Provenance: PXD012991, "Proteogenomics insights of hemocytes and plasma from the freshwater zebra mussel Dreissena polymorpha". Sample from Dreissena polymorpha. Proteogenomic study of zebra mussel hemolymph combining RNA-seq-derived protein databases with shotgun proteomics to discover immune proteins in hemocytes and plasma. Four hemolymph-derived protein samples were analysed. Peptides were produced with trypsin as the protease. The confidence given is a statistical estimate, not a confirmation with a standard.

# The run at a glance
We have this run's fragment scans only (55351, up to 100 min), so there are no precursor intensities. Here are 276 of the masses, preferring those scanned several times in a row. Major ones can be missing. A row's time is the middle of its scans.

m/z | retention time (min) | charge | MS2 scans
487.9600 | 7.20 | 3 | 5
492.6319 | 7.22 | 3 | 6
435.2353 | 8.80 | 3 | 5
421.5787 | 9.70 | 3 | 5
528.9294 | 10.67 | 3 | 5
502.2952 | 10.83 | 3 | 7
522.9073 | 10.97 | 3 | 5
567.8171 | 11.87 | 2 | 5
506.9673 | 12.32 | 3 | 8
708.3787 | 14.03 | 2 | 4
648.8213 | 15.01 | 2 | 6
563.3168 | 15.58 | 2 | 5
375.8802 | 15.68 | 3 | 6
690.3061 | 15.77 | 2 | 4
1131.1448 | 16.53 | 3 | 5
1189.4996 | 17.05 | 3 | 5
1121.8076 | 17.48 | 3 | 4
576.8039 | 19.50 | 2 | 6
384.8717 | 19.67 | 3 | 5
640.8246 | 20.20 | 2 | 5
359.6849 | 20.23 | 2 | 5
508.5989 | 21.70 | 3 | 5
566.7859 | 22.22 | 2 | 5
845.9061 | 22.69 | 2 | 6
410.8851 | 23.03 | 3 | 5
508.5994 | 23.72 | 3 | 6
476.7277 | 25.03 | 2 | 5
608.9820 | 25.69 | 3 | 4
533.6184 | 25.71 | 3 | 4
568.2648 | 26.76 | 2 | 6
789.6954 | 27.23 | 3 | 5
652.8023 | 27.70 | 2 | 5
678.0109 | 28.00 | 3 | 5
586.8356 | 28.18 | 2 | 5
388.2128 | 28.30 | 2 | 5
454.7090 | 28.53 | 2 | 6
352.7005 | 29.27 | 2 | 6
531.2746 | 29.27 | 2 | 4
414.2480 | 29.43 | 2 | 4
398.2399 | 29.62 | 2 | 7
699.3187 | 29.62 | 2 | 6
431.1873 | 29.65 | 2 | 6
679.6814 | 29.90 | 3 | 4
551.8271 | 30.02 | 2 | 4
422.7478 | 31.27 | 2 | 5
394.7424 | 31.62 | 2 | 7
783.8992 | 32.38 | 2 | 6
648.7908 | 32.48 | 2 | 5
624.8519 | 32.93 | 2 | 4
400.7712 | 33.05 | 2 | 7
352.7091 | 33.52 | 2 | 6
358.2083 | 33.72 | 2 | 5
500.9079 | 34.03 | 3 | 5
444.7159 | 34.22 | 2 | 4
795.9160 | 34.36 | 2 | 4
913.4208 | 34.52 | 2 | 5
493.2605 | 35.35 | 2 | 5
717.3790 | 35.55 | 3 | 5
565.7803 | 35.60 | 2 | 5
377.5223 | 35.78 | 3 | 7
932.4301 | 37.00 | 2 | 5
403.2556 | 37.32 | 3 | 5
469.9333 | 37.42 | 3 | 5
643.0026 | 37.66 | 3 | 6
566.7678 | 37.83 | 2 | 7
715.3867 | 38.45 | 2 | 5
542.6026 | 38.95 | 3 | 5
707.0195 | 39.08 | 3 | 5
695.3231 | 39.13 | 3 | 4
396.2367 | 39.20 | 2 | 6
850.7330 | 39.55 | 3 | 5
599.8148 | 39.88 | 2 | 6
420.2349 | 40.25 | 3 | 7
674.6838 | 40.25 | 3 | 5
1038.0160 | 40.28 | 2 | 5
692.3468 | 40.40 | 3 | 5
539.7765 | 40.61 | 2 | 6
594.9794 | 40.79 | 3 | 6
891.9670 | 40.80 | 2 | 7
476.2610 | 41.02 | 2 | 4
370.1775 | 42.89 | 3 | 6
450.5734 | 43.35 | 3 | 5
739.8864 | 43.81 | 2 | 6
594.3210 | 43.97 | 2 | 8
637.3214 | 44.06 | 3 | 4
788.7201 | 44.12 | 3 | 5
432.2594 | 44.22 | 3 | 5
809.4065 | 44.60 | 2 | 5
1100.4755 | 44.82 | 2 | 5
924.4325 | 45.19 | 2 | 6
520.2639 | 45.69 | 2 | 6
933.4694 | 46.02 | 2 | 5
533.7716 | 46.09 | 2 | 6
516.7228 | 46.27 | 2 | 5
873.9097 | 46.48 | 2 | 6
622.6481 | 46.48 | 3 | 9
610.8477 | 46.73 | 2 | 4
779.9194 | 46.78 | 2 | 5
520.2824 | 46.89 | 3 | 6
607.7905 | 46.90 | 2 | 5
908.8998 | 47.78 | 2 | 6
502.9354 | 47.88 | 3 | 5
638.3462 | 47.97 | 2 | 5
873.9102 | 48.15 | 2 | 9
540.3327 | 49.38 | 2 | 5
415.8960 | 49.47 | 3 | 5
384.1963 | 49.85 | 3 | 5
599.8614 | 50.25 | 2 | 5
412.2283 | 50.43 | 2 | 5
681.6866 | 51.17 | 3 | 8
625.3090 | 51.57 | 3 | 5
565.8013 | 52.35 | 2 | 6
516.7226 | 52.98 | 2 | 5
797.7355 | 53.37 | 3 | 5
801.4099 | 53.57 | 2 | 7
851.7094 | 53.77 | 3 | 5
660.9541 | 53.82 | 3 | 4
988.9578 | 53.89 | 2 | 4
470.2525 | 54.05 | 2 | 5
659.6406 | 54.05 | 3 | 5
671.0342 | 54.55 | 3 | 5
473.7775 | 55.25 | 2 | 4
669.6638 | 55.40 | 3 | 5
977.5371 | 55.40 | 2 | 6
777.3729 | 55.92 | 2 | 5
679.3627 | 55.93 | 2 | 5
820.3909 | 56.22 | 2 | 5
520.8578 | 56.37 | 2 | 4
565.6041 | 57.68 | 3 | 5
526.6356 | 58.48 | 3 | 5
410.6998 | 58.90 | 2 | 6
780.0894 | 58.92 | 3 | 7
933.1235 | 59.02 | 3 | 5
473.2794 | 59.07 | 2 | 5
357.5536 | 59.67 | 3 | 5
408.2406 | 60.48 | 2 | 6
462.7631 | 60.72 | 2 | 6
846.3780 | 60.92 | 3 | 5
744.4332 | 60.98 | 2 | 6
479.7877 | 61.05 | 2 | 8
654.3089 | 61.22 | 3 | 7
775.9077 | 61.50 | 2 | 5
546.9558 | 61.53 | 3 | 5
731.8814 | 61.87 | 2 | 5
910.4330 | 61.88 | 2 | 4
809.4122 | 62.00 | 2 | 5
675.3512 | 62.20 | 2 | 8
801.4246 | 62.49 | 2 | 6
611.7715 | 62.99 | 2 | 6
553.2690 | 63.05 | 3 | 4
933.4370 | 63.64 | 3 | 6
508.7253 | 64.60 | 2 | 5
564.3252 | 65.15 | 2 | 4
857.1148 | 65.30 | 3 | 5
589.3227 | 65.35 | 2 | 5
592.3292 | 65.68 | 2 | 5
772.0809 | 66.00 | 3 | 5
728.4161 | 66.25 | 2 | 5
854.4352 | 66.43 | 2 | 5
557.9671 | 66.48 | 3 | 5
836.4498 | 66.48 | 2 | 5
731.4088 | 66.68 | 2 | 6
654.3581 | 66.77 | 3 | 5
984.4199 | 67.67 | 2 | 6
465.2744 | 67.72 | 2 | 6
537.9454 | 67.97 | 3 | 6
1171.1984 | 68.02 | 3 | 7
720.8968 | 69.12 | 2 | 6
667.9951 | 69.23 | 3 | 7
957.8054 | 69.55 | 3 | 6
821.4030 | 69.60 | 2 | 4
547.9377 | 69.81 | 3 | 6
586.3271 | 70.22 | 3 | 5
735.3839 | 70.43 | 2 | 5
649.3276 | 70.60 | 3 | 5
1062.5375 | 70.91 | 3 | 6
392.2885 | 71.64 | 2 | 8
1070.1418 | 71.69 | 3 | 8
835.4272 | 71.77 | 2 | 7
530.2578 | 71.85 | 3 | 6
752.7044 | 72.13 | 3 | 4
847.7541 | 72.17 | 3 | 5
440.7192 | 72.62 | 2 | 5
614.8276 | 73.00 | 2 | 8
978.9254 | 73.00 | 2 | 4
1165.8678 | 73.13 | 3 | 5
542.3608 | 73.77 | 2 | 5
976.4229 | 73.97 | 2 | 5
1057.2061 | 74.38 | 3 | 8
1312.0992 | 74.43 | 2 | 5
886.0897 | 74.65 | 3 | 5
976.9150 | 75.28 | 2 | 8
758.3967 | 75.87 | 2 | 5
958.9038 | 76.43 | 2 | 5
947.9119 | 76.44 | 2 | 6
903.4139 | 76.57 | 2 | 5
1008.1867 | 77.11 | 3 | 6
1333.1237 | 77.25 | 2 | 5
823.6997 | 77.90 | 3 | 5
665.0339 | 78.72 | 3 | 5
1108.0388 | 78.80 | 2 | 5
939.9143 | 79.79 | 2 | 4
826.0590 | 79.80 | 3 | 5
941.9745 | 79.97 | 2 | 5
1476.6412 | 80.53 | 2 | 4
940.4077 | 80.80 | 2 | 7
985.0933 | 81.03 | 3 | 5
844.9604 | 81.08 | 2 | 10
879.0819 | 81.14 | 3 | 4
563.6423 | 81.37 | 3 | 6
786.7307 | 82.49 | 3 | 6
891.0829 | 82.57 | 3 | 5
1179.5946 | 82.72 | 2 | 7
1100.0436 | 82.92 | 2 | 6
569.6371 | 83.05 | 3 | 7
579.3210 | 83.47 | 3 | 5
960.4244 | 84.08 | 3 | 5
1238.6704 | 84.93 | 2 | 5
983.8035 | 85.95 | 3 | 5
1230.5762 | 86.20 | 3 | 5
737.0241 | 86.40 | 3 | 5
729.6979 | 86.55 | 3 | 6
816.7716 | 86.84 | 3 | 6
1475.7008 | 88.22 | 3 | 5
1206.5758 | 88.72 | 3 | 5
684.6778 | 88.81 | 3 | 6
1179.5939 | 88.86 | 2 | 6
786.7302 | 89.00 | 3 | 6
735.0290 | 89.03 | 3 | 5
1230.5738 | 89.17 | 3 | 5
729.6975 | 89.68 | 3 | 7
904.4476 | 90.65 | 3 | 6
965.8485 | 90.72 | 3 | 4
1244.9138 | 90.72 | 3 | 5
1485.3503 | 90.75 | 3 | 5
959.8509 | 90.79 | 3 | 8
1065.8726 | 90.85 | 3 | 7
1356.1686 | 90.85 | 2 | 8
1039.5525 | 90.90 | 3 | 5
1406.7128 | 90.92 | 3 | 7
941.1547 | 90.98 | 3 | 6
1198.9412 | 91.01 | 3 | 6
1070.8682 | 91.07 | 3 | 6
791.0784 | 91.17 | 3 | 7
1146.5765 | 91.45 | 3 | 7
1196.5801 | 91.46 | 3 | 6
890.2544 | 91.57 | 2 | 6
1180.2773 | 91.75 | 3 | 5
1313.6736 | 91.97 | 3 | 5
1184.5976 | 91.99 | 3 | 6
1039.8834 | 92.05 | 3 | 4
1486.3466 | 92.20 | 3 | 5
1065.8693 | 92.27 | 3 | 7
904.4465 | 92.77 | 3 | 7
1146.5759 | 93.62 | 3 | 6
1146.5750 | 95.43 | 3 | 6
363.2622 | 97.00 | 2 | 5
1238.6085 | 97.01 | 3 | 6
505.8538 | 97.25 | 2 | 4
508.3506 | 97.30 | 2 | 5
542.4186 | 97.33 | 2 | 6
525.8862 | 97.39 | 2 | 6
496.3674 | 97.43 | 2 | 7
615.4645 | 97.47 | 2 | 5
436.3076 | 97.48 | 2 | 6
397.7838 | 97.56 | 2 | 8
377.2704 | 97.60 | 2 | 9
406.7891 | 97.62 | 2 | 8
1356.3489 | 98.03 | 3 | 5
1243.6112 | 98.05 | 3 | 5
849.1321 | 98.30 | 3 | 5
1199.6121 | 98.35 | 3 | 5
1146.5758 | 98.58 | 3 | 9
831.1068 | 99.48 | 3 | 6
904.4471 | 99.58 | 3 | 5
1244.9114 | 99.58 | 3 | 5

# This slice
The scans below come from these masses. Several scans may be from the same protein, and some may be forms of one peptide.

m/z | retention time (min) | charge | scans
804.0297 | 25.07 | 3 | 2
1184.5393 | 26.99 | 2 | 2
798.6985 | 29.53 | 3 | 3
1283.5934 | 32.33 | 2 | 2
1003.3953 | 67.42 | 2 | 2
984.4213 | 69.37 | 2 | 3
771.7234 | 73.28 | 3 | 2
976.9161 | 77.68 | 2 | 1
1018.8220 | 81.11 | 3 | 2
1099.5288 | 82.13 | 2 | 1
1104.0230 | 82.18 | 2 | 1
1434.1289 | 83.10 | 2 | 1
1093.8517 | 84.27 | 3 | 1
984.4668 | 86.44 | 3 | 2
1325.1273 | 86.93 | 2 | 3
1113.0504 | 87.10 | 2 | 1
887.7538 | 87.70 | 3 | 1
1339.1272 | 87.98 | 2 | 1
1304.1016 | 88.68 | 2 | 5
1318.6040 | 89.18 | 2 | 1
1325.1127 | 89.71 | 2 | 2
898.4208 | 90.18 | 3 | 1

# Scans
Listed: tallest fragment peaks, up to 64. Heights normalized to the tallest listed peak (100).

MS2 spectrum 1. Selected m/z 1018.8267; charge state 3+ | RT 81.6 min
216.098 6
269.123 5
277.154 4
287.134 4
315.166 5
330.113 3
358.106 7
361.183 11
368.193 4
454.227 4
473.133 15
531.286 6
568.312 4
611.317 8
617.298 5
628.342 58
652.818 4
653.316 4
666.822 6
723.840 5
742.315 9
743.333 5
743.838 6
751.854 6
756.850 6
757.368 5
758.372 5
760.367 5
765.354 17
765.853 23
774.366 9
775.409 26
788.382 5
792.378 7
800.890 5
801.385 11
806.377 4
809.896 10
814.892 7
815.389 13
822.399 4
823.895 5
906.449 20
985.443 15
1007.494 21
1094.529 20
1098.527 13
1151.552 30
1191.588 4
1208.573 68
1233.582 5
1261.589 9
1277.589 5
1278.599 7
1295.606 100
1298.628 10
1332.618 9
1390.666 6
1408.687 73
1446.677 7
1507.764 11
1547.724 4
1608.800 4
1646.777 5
Ion assignments:
361.18  y3+ +ADR
531.29  y5+ +GI
628.34  y6+ +P
775.41  y7+ +F
906.45  y8+ +M
1007.49  y9+ +T
1094.53  y10+ +S
1151.55  y11+ +G
1208.57  y12+ +G
1295.61  y13+ +S
1408.69  y14+ +L
1507.76  y15+ +V
1608.80  y16+ +T
358.11  b3+ +C(+39.99)DV
473.13  b4+ +D
742.32  b6+ +IR
985.44  b8+ +KD
1098.53  b9+ +L
1261.59  b10+ +Y
1332.62  b11+ +A
666.82  b11++
1446.68  b12+ +N
723.84  b12++
1547.72  b13+ +T
774.37  b13++
1646.78  b14+ +V
823.90  b14++
611.32  y6-NH3+
1277.59  y13-H2O+
1390.67  y14-H2O+
765.35  b13-H2O++
765.85  b13-NH3++
814.89  b14-H2O++
815.39  b14-NH3++
330.11  a3+
216.10  NT internal
269.12  ANT-H2O internal
277.15  LY internal
287.13  ANT internal
315.17  NTV internal
454.23  PGIAD internal
1278.60  y13-H2O+ iso1
Match: C(+39.99)DVDIRKDLYANTVLSGGSTMFPGIADR 0.70
Protein: a variant or close relative of Actin (DPMN_090958, A0A9D4QYS5), if the peptide is right

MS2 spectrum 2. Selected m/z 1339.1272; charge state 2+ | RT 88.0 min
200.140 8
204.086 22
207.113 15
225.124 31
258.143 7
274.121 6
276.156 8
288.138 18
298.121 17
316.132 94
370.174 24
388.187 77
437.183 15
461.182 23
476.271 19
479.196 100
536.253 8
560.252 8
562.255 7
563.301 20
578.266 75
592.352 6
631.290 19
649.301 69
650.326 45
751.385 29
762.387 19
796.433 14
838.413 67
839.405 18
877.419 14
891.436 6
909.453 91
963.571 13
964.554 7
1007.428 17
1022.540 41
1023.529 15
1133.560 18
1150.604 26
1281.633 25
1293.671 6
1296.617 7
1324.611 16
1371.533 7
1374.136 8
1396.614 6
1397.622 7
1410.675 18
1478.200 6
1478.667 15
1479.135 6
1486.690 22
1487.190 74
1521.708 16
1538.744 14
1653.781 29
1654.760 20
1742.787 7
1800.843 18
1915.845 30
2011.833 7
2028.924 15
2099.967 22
Ion assignments:
276.16  y2+ +EK
476.27  y4+ +SL
563.30  y5+ +S
650.33  y6+ +S
751.39  y7+ +T
838.41  y8+ +S
909.45  y9+ +A
1022.54  y10+ +I
1150.60  y11+ +Q
1281.63  y12+ +M
1410.68  y13+ +E
1538.74  y14+ +Q
1653.78  y15+ +D
1800.84  y16+ +F
1915.85  y17+ +D
2028.92  y18+ +L
2099.97  y19+ +A
316.13  b2+ +(+42.01)-LC(+57.02)
479.20  b3+ +Y
578.27  b4+ +V
649.30  b5+ +A
762.39  b6+ +L
877.42  b7+ +D
1396.61  b11+
258.14  y2-H2O+
891.44  y9-H2O+
1133.56  y11-NH3+
1521.71  y14-NH3+
298.12  b2-H2O+
461.18  b3-H2O+
560.25  b4-H2O+
631.29  b5-H2O+
288.14  a2+
1397.62  b11+ iso1
Match: (+42.01)-LC(+57.02)YVALDFDQEMQIASTSSSLEK 0.85
Protein: a variant or close relative of Actin (DPMN_090958, A0A9D4QYS5)

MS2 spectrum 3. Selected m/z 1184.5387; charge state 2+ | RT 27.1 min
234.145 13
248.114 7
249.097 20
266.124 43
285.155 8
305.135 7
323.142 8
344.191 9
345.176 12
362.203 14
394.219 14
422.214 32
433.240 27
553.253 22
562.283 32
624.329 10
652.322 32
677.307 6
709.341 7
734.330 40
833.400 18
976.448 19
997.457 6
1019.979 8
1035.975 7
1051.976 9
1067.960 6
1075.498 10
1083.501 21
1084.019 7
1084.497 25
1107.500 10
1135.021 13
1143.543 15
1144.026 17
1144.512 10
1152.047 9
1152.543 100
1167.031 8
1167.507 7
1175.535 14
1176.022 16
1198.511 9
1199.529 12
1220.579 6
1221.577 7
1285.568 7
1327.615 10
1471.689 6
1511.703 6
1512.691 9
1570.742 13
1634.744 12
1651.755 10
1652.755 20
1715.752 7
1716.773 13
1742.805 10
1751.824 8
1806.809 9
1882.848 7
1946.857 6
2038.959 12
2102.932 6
Ion assignments:
234.15  y2+ +SK
362.20  y3+ +Q
433.24  y4+ +A
562.28  y5+ +E
677.31  y6+ +D
734.33  y7+ +G
833.40  y8+ +V
1083.50  y10+ +SY
1198.51  y11+ +D
1512.69  y14+ +GQ(+0.98)K
1946.86  y18+
2102.93  y20+ +GV
1051.98  y20++
266.12  b2+ +HQ
323.14  b3+ +G
422.21  b4+ +V
553.25  b5+ +M
652.32  b6+ +V
709.34  b7+ +G
1285.57  b12+
1634.74  b15+ +SYV
1067.96  b20++
344.19  y3-H2O+
345.18  y3-NH3+
1882.85  y18-CH4SO+
1107.50  y21-NH3++
248.11  b2-H2O+
249.10  b2-NH3+
305.14  b3-H2O+
1152.54  b11-H2O+
394.22  a4+
624.33  a6+
1175.54  parent-H2O++
1176.02  parent-NH3++
285.16  QGV internal
1084.50  y10+ iso1
Match: HQGVMVGM(+15.99)GQ(+0.98)KDSYVGDEAQSK 0.90
Protein: Actin (DPMN_090958, A0A9D4QYS5)

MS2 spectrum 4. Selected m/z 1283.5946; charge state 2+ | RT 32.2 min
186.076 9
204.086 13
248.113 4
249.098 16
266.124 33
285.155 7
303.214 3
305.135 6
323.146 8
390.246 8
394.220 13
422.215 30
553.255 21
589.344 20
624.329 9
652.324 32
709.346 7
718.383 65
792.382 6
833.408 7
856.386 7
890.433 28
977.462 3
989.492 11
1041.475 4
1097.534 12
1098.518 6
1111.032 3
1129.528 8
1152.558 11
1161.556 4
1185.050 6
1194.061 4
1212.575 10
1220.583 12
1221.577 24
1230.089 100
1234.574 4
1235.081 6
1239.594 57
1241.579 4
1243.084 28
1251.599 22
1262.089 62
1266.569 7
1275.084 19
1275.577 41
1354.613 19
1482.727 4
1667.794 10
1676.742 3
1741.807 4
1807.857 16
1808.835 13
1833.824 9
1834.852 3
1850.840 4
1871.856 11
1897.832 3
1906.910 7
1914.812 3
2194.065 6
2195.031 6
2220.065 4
Ion assignments: none
Match: unknown

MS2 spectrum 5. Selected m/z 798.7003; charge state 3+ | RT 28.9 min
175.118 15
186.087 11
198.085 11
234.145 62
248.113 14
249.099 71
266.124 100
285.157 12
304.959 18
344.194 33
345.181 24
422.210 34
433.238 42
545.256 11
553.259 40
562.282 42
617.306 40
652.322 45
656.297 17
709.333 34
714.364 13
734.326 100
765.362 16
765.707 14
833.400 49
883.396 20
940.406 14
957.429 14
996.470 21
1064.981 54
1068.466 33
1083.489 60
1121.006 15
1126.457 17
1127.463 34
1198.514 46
Ion assignments: none
Match: no peptide assigned

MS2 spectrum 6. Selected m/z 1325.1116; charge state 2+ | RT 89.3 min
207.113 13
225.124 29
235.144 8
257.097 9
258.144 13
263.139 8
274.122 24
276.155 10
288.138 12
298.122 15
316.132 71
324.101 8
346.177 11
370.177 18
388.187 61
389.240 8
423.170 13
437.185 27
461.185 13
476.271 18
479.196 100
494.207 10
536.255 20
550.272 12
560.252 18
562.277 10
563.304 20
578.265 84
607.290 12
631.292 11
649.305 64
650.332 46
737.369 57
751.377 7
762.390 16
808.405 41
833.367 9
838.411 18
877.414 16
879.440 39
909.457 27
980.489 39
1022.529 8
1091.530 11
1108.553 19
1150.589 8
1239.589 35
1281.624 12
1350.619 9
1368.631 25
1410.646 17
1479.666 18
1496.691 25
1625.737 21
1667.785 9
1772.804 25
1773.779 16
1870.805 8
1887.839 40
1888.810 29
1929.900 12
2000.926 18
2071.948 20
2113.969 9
Ion assignments:
276.16  y2+ +EK
389.24  y3+ +L
476.27  y4+ +S
563.30  y5+ +S
650.33  y6+ +S
737.37  y7+ +S
808.41  y8+ +A
879.44  y9+ +A
980.49  y10+ +T
1108.55  y11+ +Q
1239.59  y12+ +M
1368.63  y13+ +E
1496.69  y14+ +Q
1625.74  y15+ +E
1772.80  y16+ +F
1887.84  y17+ +D
2000.93  y18+ +L
2071.95  y19+ +A
316.13  b2+ +(+42.01)-LC(+57.02)
479.20  b3+ +Y
578.27  b4+ +V
649.31  b5+ +A
762.39  b6+ +L
877.41  b7+ +D
258.14  y2-H2O+
1091.53  y11-NH3+
1350.62  y13-H2O+
1479.67  y14-NH3+
1870.81  y17-NH3+
298.12  b2-H2O+
461.19  b3-H2O+
560.25  b4-H2O+
631.29  b5-H2O+
288.14  a2+
550.27  a4+
235.14  YV-CO internal
263.14  YV internal
324.10  C(+57.02)Y internal
423.17  C(+57.02)YV internal
494.21  C(+57.02)YVA internal
Match: (+42.01)-LC(+57.02)YVALDFEQEMQTAASSSSLEK 0.80
Protein: a variant or close relative of Actin (DPMN_090958, A0A9D4QYS5), if the peptide is right

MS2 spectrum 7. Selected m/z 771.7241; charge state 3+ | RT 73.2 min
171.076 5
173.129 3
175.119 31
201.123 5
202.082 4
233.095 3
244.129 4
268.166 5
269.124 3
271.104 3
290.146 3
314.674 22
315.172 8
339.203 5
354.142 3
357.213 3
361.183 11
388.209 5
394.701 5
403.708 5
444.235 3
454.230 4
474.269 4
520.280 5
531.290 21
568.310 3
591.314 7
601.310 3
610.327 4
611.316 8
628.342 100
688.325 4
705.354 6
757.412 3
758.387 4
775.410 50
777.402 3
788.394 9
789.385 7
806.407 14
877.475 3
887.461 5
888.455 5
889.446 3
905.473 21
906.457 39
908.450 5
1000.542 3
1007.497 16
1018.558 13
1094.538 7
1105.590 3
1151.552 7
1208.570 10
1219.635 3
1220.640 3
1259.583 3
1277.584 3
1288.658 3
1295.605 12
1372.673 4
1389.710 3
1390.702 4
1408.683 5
Ion assignments:
175.12  y1+ +R
290.15  y2+ +D
361.18  y3+ +A
474.27  y4+ +I
531.29  y5+ +G
628.34  y6+ +P
314.67  y6++
775.41  y7+ +F
388.21  y7++
906.46  y8+ +M
1007.50  y9+ +T
1094.54  y10+ +S
1151.55  y11+ +G
1208.57  y12+ +G
1295.61  y13+ +S
1408.68  y14+ +L
244.13  b2+ +KD
357.21  b3+ +L
520.28  b4+ +Y
591.31  b5+ +A
705.35  b6+ +N
806.41  b7+ +T
403.71  b7++
905.47  b8+ +V
1018.56  b9+ +L
1105.59  b10+ +S
1219.64  b12+ +GG
611.32  y6-NH3+
758.39  y7-NH3+
1277.58  y13-H2O+
339.20  b3-H2O+
688.33  b6-NH3+
788.39  b7-H2O+
789.39  b7-NH3+
394.70  b7-H2O++
887.46  b8-H2O+
888.46  b8-NH3+
444.24  b8-H2O++
1000.54  b9-H2O+
601.31  b12-H2O++
1288.66  b13-H2O+
1389.71  b14-H2O+
877.48  a8+
173.13  TV-CO internal
201.12  TV internal
202.08  SGG internal
233.10  TM internal
268.17  PGI internal
454.23  PGIAD internal
1220.64  b12+ iso1
1390.70  b14-H2O+ iso1
Match: KDLYANTVLSGGSTMFPGIADR 0.99
Protein: a variant or close relative of Actin (DPMN_090958, A0A9D4QYS5)

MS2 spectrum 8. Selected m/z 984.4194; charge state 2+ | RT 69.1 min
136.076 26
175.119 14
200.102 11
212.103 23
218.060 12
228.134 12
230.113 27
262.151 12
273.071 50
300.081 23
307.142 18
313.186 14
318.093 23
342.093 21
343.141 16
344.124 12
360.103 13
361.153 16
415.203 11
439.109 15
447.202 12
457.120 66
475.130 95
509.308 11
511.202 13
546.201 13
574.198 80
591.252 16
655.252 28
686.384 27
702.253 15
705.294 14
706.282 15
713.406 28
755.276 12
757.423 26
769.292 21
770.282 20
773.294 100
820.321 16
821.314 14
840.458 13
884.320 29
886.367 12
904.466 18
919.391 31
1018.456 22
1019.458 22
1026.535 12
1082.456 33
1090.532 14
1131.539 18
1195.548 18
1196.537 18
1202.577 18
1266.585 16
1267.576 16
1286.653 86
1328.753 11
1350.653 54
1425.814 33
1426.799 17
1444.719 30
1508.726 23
Ion assignments:
307.14  y2+ +C(+57.02)K
511.20  y4+ +GM(+15.99)
655.25  y6+ +GS
769.29  y7+ +N
884.32  y8+ +D
1082.46  y10+ +VV
1195.55  y11+ +L
1266.59  y12+ +A
273.07  b2+ +(+42.01)-DD
360.10  b3+ +S
475.13  b4+ +D
574.20  b5+ +V
702.25  b6+ +Q
773.29  b7+ +A
886.37  b8+ +L
447.20  y4-CH4SO+
591.25  y6-CH4SO+
705.29  y7-CH4SO+
820.32  y8-CH4SO+
919.39  y9-CH4SO+
1018.46  y10-CH4SO+
1131.54  y11-CH4SO+
1202.58  y12-CH4SO+
342.09  b3-H2O+
457.12  b4-H2O+
755.28  b7-H2O+
546.20  a5+
200.10  QA internal
228.13  VQ internal
300.08  DSD-H2O internal
313.19  QAL internal
318.09  DSD internal
1019.46  y10-CH4SO+ iso1
Match: (+42.01)-DDSDVQALVVDNGSGM(+15.99)C(+57.02)K 0.99
Protein: Actin (DPMN_090958, A0A9D4QYS5)
Looks chimeric with: QTMVGTPYWM(+15.99)APEVVSR (2+, m/z 984.47): y1+ 175.12, b2+ 230.11, y2+ 262.15, b3+ 361.15, y6+ 686.38, y7+ 757.42, y9+ 1090.53, y11+ 1350.65, y13+ 1508.73

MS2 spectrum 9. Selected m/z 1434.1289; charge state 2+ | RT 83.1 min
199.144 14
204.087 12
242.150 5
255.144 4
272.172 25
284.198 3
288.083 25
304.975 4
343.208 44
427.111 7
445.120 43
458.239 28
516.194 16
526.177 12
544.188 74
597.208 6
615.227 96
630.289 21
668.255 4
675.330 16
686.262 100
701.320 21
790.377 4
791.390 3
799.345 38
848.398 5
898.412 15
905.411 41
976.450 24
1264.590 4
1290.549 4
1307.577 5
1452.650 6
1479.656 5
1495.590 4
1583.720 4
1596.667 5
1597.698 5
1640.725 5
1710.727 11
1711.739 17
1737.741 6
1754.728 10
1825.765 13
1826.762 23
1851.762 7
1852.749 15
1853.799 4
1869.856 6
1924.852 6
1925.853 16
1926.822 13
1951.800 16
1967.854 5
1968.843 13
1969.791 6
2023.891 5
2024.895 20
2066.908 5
Ion assignments:
272.17  y2+ +PR
343.21  y3+ +A
458.24  y4+ +D
630.29  y6+ +GD
701.32  y7+ +A
848.40  y8+ +F
905.41  y9+ +G
976.45  y10+ +A
1264.59  y12+ +C(+57.02)K
1452.65  y14+ +GM
1596.67  y16+ +GS
1710.73  y17+ +N
1825.77  y18+ +D
1924.85  y19+ +V
2023.89  y20+ +V
255.14  y2-NH3+
284.20  ALV internal
288.08  GDD internal
1711.74  y17+ iso1
1826.76  y18+ iso1
Match: DDSDVQALVVDNGSGMC(+57.02)KAGFAGDDAPR 0.99
Protein: Actin (DPMN_090958, A0A9D4QYS5)

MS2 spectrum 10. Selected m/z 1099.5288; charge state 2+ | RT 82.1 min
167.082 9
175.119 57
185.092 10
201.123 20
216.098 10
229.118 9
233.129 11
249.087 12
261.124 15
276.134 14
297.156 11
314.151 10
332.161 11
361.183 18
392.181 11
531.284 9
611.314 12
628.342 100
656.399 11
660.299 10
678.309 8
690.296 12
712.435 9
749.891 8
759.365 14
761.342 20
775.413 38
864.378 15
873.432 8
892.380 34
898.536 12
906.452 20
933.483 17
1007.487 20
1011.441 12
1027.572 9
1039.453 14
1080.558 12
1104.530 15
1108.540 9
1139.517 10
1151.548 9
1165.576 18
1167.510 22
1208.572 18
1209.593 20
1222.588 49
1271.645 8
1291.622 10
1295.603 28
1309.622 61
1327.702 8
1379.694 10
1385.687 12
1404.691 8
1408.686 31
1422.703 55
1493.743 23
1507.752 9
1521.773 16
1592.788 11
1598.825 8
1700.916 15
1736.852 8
Ion assignments: none
Match: not identified

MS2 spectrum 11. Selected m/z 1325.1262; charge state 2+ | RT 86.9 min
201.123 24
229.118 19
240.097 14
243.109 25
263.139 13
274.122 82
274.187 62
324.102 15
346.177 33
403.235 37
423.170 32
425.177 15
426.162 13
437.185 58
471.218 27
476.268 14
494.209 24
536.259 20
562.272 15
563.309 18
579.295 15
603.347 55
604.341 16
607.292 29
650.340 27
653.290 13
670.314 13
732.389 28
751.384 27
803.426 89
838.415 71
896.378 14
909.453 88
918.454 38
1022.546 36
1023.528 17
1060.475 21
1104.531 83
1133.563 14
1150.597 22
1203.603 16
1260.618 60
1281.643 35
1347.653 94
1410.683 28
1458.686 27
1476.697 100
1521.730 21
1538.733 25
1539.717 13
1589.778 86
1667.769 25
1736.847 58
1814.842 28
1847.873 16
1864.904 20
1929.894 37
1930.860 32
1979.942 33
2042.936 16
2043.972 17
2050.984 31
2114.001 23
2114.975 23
Ion assignments: none
Match: unidentified

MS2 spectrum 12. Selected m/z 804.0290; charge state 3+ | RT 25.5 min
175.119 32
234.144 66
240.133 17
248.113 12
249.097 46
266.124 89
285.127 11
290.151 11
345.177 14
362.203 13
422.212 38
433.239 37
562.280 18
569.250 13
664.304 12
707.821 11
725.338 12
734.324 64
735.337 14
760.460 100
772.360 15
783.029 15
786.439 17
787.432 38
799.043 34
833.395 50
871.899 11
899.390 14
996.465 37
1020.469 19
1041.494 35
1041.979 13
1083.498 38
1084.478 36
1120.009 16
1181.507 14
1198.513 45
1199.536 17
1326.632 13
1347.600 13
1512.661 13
Ion assignments: none
Match: no reliable match

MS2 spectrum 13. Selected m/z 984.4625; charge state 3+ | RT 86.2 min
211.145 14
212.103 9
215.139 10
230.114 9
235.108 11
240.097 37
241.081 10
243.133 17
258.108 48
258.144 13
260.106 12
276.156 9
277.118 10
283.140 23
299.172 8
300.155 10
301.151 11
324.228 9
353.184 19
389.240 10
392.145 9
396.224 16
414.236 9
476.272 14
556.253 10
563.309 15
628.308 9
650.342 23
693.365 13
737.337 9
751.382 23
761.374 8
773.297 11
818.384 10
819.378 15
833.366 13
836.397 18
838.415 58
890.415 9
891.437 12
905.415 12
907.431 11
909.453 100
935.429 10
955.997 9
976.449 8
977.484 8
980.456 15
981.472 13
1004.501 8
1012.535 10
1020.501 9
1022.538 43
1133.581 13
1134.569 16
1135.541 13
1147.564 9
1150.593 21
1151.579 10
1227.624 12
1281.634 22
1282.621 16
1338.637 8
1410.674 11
Compared with scan 2, this peptide measures about 274.13 Da heavier. The peaks in common include scan 2's y4+, y5+, y6+, y7+, y8+, y9+, y10+ and y11+.
Ion assignments:
276.16  y2+ +EK
389.24  y3+ +L
476.27  y4+ +S
563.31  y5+ +S
650.34  y6+ +S
751.38  y7+ +T
838.42  y8+ +S
909.45  y9+ +A
1022.54  y10+ +I
1150.59  y11+ +Q
301.15  b2+ +EK(+43.01)
414.24  b3+ +L
737.34  b5+ +C(+57.02)Y
836.40  b6+ +V
907.43  b7+ +A
1020.50  b8+ +L
1135.54  b9+ +D
1282.62  b10+ +F
1338.64  b23++
258.14  y2-H2O+
891.44  y9-H2O+
1133.58  y11-NH3+
283.14  b2-H2O+
396.22  b3-H2O+
556.25  b4-H2O+
818.38  b6-H2O+
819.38  b6-NH3+
890.42  b7-NH3+
215.14  LE-CO internal
230.11  QE-CO internal
240.10  QE-H2O internal
243.13  LE internal
258.11  QE internal
300.16  ALD internal
Match: EK(+43.01)LC(+57.02)YVALDFDQEM(+15.99)QIASTSSSLEK 0.85
Protein: a variant or close relative of Actin (DPMN_090958, A0A9D4QYS5)

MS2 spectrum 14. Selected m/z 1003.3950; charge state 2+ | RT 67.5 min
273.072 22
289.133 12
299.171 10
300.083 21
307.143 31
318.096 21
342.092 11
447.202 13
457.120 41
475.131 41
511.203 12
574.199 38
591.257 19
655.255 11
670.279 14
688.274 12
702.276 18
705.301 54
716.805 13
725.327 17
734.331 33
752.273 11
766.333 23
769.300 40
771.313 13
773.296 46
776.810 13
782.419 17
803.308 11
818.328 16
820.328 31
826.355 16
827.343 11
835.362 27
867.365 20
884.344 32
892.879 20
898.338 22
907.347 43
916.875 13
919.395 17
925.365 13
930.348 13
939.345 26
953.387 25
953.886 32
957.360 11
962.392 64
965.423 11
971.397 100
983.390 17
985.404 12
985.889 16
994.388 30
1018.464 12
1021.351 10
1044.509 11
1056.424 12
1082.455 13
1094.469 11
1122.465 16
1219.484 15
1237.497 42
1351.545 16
Ion assignments: none
Match: not identified

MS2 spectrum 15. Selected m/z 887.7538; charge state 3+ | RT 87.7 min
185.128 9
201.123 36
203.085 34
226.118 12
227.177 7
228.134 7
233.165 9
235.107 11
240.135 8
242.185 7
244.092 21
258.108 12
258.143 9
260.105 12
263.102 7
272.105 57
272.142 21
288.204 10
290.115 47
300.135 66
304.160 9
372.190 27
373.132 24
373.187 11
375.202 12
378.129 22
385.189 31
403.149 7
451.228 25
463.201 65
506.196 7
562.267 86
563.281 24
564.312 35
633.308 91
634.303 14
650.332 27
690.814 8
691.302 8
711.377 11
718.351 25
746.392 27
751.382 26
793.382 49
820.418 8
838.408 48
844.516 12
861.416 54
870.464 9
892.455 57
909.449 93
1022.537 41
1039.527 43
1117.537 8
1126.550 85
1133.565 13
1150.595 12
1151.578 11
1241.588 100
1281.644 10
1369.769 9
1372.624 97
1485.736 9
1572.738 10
Compared with scan 2, the neutral mass is about 16.00 Da lighter. The peaks in common include scan 2's y6+, y7+, y8+, y9+, y10+, y11+ and y12+. Moved by the same mass: that scan's b2+ to 300.14, b3+ to 463.20, b4+ to 562.27, b5+ to 633.31, b6+ to 746.39.
Ion assignments:
650.33  y6+
751.38  y7+ +T
838.41  y8+ +S
909.45  y9+ +A
1022.54  y10+ +I
1150.60  y11+ +Q
1281.64  y12+ +M
300.14  b2+ +(+26.02)-LC(+57.02)
463.20  b3+ +Y
562.27  b4+ +V
633.31  b5+ +A
746.39  b6+ +L
861.42  b7+ +D
258.14  y2-H2O+
820.42  y8-H2O+
1133.57  y11-NH3+
272.14  a2+
373.13  DQE internal
373.19  MQI internal
378.13  DFD internal
Match: (+26.02)-LC(+57.02)YVALDFDQEMQIASTSSSLEK 0.90
Protein: a variant or close relative of Actin (DPMN_090958, A0A9D4QYS5)

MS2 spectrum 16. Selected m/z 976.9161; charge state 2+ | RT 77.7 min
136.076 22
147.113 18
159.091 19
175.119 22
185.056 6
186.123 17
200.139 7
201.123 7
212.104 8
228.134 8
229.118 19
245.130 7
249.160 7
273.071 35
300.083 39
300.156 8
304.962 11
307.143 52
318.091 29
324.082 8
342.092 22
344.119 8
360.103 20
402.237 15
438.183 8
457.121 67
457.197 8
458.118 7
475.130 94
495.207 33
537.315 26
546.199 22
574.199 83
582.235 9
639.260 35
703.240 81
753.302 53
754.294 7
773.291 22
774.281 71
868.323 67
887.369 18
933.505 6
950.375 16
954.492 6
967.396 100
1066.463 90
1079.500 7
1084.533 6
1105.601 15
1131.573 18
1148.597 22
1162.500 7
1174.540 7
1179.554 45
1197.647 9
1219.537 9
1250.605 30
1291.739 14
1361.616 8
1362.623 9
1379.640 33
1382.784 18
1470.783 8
Ion assignments: none
Match: not identified

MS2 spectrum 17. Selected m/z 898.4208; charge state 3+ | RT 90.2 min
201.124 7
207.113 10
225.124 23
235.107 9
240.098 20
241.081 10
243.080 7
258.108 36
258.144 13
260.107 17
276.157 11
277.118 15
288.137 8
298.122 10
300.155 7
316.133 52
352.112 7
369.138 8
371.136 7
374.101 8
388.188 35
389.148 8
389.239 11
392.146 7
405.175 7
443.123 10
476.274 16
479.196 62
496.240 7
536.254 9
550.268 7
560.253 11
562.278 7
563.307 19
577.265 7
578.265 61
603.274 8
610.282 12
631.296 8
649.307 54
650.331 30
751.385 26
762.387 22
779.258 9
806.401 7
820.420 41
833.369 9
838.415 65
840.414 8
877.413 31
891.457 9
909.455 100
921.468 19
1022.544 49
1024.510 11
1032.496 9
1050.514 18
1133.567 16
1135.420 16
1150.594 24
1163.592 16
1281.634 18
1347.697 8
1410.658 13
Against scan 2, the neutral mass is about 16.00 Da heavier. Recurring here: scan 2's y4+, y5+, y6+, y7+, y8+, y9+, y10+ and y11+.
Ion assignments:
276.16  y2+ +EK
389.24  y3+ +L
476.27  y4+ +S
563.31  y5+ +S
650.33  y6+ +S
751.39  y7+ +T
838.42  y8+ +S
909.46  y9+ +A
1022.54  y10+ +I
1150.59  y11+ +Q
316.13  b2+ +(+42.01)-LC(+57.02)
479.20  b3+ +Y
578.27  b4+ +V
649.31  b5+ +A
762.39  b6+ +L
877.41  b7+ +D
258.14  y2-H2O+
891.46  y9-H2O+
1133.57  y11-NH3+
298.12  b2-H2O+
560.25  b4-H2O+
631.30  b5-H2O+
288.14  a2+
550.27  a4+
201.12  SL internal
240.10  QE-H2O internal
258.11  QE internal
300.16  ALD internal
Match: (+42.01)-LC(+57.02)YVALDFDQEM(+15.99)QIASTSSSLEK 0.90
Protein: a variant or close relative of Actin (DPMN_090958, A0A9D4QYS5)

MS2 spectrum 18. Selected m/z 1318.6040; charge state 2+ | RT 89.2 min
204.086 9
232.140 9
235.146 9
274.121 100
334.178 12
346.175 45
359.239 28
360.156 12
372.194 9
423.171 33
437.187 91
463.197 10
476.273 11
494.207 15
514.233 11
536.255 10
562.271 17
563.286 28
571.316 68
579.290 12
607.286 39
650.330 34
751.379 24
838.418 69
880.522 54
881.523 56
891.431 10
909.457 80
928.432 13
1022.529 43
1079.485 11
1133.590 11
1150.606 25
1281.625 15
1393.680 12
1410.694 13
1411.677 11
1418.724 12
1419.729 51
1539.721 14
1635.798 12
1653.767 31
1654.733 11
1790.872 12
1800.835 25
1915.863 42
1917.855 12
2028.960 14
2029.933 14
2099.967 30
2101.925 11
Ion assignments:
476.27  y4+
650.33  y6+ +SS
751.38  y7+ +T
838.42  y8+ +S
909.46  y9+ +A
1022.53  y10+ +I
1150.61  y11+ +Q
1281.63  y12+ +M
1410.69  y13+ +E
1653.77  y15+ +DQ
1800.84  y16+ +F
1915.86  y17+ +D
2028.96  y18+ +L
2099.97  y19+ +A
274.12  b2+ +LC(+57.02)
437.19  b3+ +Y
536.26  b4+ +V
607.29  b5+ +A
891.43  y9-H2O+
1133.59  y11-NH3+
1079.49  b9-H2O+
334.18  YVA internal
423.17  C(+57.02)YV internal
494.21  C(+57.02)YVA internal
Match: LC(+57.02)YVALDFDQEMQIASTSSSLEK via the M+1 peak 0.90
Protein: a variant or close relative of Actin (DPMN_090958, A0A9D4QYS5)

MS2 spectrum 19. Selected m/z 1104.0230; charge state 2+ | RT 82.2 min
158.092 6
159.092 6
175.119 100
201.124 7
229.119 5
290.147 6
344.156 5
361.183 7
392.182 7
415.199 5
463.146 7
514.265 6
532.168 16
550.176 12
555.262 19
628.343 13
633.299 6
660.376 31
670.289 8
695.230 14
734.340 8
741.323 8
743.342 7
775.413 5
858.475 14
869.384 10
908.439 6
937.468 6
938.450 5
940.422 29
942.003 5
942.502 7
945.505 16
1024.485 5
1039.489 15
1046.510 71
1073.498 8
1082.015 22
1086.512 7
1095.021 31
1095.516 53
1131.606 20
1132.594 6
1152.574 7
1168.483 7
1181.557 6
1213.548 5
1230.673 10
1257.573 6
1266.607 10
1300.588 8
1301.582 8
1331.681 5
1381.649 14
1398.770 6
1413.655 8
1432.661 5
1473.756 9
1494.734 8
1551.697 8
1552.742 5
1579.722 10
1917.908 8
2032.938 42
Ion assignments: none
Match: unidentified

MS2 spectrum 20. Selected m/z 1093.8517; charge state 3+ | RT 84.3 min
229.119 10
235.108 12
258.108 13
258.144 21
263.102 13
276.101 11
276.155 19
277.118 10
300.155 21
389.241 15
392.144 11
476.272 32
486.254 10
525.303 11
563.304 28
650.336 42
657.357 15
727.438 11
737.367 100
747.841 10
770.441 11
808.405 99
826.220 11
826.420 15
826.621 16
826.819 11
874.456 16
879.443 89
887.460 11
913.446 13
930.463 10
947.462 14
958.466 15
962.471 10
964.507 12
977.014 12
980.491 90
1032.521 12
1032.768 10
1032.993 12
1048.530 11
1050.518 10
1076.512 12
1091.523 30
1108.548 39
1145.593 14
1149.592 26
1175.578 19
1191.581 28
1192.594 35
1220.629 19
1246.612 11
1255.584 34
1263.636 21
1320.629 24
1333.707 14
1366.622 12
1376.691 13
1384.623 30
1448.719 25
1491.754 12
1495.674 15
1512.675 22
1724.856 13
Ion assignments:
276.16  y2+ +EK
389.24  y3+ +L
476.27  y4+ +S
563.30  y5+ +S
650.34  y6+ +S
737.37  y7+ +S
808.41  y8+ +A
879.44  y9+ +A
980.49  y10+ +T
1108.55  y11+ +Q
1255.58  y12+ +M(+15.99)
1384.62  y13+ +E
1512.68  y14+ +Q
229.12  b2+ +DI
486.25  b4+ +KE
657.36  b5+ +K(+43.01)
770.44  b6+ +L
930.46  b7+ +C(+57.02)
1192.59  b9+ +YV
1263.64  b10+ +A
1491.75  b12+ +LD
258.14  y2-H2O+
962.47  y10-H2O+
1091.52  y11-NH3+
1191.58  y12-CH4SO+
1320.63  y13-CH4SO+
1366.62  y13-H2O+
747.84  y14-H2O++
913.45  b7-NH3+
1076.51  b8-NH3+
1175.58  b9-NH3+
1246.61  b10-NH3+
235.11  DF-CO internal
258.11  EQ internal
263.10  DF internal
276.10  M(+15.99)Q internal
277.12  FE internal
300.16  ALD internal
392.14  DFE internal
Match: DIKEK(+43.01)LC(+57.02)YVALDFEQEM(+15.99)QTAASSSSLEK 0.85
Protein: a variant or close relative of Actin (DPMN_090958, A0A9D4QYS5)

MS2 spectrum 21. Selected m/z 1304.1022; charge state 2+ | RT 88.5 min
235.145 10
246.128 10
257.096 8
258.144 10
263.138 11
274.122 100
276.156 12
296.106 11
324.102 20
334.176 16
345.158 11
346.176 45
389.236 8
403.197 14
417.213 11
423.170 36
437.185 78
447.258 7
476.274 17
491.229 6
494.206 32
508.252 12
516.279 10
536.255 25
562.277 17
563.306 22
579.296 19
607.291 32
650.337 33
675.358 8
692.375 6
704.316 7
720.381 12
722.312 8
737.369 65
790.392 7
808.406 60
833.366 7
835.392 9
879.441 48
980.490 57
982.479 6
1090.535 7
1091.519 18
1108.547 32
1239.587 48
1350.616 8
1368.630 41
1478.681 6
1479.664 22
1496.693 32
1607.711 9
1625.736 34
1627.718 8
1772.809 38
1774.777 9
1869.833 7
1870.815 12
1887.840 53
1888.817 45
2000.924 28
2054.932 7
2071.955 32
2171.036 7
Against scan 20, the neutral mass is about 672.34 Da lighter. Recurring here: that scan's y4+, y5+, y6+, y7+, y8+, y9+, y10+ and y11+.
Ion assignments:
276.16  y2+ +EK
389.24  y3+ +L
476.27  y4+ +S
563.31  y5+ +S
650.34  y6+ +S
737.37  y7+ +S
808.41  y8+ +A
879.44  y9+ +A
980.49  y10+ +T
1108.55  y11+ +Q
1496.69  y14+ +QEM
1625.74  y15+ +E
1772.81  y16+ +F
1887.84  y17+ +D
2000.92  y18+ +L
2071.96  y19+ +A
2171.04  y20+ +V
274.12  b2+ +LC(+57.02)
437.19  b3+ +Y
536.26  b4+ +V
607.29  b5+ +A
720.38  b6+ +L
835.39  b7+ +D
982.48  b8+ +F
1239.59  b10+ +EQ
1368.63  b11+ +E
1627.72  b13+ +MQ
1870.82  b16+ +TAA
258.14  y2-H2O+
790.39  y8-H2O+
1090.54  y11-H2O+
1091.52  y11-NH3+
1478.68  y14-H2O+
1479.66  y14-NH3+
1607.71  y15-H2O+
1869.83  y17-H2O+
2054.93  y19-NH3+
1350.62  b11-H2O+
246.13  a2+
579.30  a5+
235.15  YV-CO internal
263.14  YV internal
296.11  C(+57.02)Y-CO internal
324.10  C(+57.02)Y internal
334.18  YVA internal
423.17  C(+57.02)YV internal
447.26  YVAL internal
494.21  C(+57.02)YVA internal
Match: LC(+57.02)YVALDFEQEMQTAASSSSLEK 0.99
Protein: a variant or close relative of Actin (DPMN_090958, A0A9D4QYS5)

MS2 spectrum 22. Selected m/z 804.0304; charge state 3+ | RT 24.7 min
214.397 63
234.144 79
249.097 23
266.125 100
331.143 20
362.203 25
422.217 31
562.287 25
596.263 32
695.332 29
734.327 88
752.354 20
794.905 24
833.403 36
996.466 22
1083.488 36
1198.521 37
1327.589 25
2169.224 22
Ion assignments: none
Match: none found

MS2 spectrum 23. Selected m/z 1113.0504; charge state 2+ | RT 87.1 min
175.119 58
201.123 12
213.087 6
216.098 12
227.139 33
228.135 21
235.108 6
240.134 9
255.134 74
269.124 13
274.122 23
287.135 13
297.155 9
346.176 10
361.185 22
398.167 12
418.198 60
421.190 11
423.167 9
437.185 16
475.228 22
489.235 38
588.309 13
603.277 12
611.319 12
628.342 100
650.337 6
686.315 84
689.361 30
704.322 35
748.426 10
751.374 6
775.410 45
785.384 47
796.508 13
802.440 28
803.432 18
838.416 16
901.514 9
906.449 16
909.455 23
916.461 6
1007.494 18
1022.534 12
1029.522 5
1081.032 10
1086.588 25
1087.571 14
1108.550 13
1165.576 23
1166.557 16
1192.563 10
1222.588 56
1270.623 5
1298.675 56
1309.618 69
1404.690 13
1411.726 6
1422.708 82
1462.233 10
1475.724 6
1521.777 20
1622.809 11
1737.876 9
Ion assignments:
175.12  y1+ +R
361.19  y3+ +AD
628.34  y6+ +PGI
775.41  y7+ +F
906.45  y8+ +M
1007.49  y9+ +T
1108.55  y10+ +T
1165.58  y11+ +G
1222.59  y12+ +G
1309.62  y13+ +S
1422.71  y14+ +L
1521.78  y15+ +V
1622.81  y16+ +T
255.13  b2+ +(+26.02)-DL
418.20  b3+ +Y
489.24  b4+ +A
603.28  b5+ +N
704.32  b6+ +T
611.32  y6-NH3+
1404.69  y14-H2O+
686.32  b6-H2O+
785.38  b7-H2O+
227.14  a2+
201.12  TV internal
216.10  NT internal
235.11  YA internal
269.12  ANT-H2O internal
287.14  ANT internal
Match: (+26.02)-DLYANTVLSGGTTMFPGIADR 0.90
Protein: a variant or close relative of Actin (DPMN_090958, A0A9D4QYS5)

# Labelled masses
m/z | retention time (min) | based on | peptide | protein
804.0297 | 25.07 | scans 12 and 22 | unlabelled | -
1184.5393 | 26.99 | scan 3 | HQGVMVGM(+15.99)GQ(+0.98)KDSYVGDEAQSK | Actin (A0A9D4QYS5)
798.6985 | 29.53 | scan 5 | unlabelled | -
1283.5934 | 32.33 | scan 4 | unlabelled | -
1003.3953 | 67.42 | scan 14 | unlabelled | -
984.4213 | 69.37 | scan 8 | (+42.01)-DDSDVQALVVDNGSGM(+15.99)C(+57.02)K | Actin (A0A9D4QYS5)
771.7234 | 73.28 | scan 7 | KDLYANTVLSGGSTMFPGIADR | a variant or close relative of Actin (A0A9D4QYS5)
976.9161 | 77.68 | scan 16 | unlabelled | -
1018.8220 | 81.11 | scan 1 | C(+39.99)DVDIRKDLYANTVLSGGSTMFPGIADR (uncertain) | a variant or close relative of Actin (A0A9D4QYS5), if the peptide is right
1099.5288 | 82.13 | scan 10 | unlabelled | -
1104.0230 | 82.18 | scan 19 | unlabelled | -
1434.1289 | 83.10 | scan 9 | DDSDVQALVVDNGSGMC(+57.02)KAGFAGDDAPR | Actin (A0A9D4QYS5)
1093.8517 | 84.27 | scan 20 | DIKEK(+43.01)LC(+57.02)YVALDFEQEM(+15.99)QTAASSSSLEK | a variant or close relative of Actin (A0A9D4QYS5)
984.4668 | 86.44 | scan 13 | EK(+43.01)LC(+57.02)YVALDFDQEM(+15.99)QIASTSSSLEK | a variant or close relative of Actin (A0A9D4QYS5)
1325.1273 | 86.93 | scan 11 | unlabelled | -
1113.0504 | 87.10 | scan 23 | (+26.02)-DLYANTVLSGGTTMFPGIADR | a variant or close relative of Actin (A0A9D4QYS5)
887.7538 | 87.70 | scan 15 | (+26.02)-LC(+57.02)YVALDFDQEMQIASTSSSLEK | a variant or close relative of Actin (A0A9D4QYS5)
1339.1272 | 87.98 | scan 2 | (+42.01)-LC(+57.02)YVALDFDQEMQIASTSSSLEK | a variant or close relative of Actin (A0A9D4QYS5)
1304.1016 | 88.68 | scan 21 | LC(+57.02)YVALDFEQEMQTAASSSSLEK | a variant or close relative of Actin (A0A9D4QYS5)
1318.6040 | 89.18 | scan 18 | LC(+57.02)YVALDFDQEMQIASTSSSLEK via the M+1 peak | a variant or close relative of Actin (A0A9D4QYS5)
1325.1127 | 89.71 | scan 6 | (+42.01)-LC(+57.02)YVALDFEQEMQTAASSSSLEK (uncertain) | a variant or close relative of Actin (A0A9D4QYS5), if the peptide is right
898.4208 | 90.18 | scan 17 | (+42.01)-LC(+57.02)YVALDFDQEM(+15.99)QIASTSSSLEK | a variant or close relative of Actin (A0A9D4QYS5)

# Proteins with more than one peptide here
- Scans 2, 3, 7, 8, 9, 13, 15, 17, 18, 20, 21 and 23: 9 peptides of Actin (DPMN_090958, A0A9D4QYS5) or of its close relatives. Scans 1 and 6 may belong here too.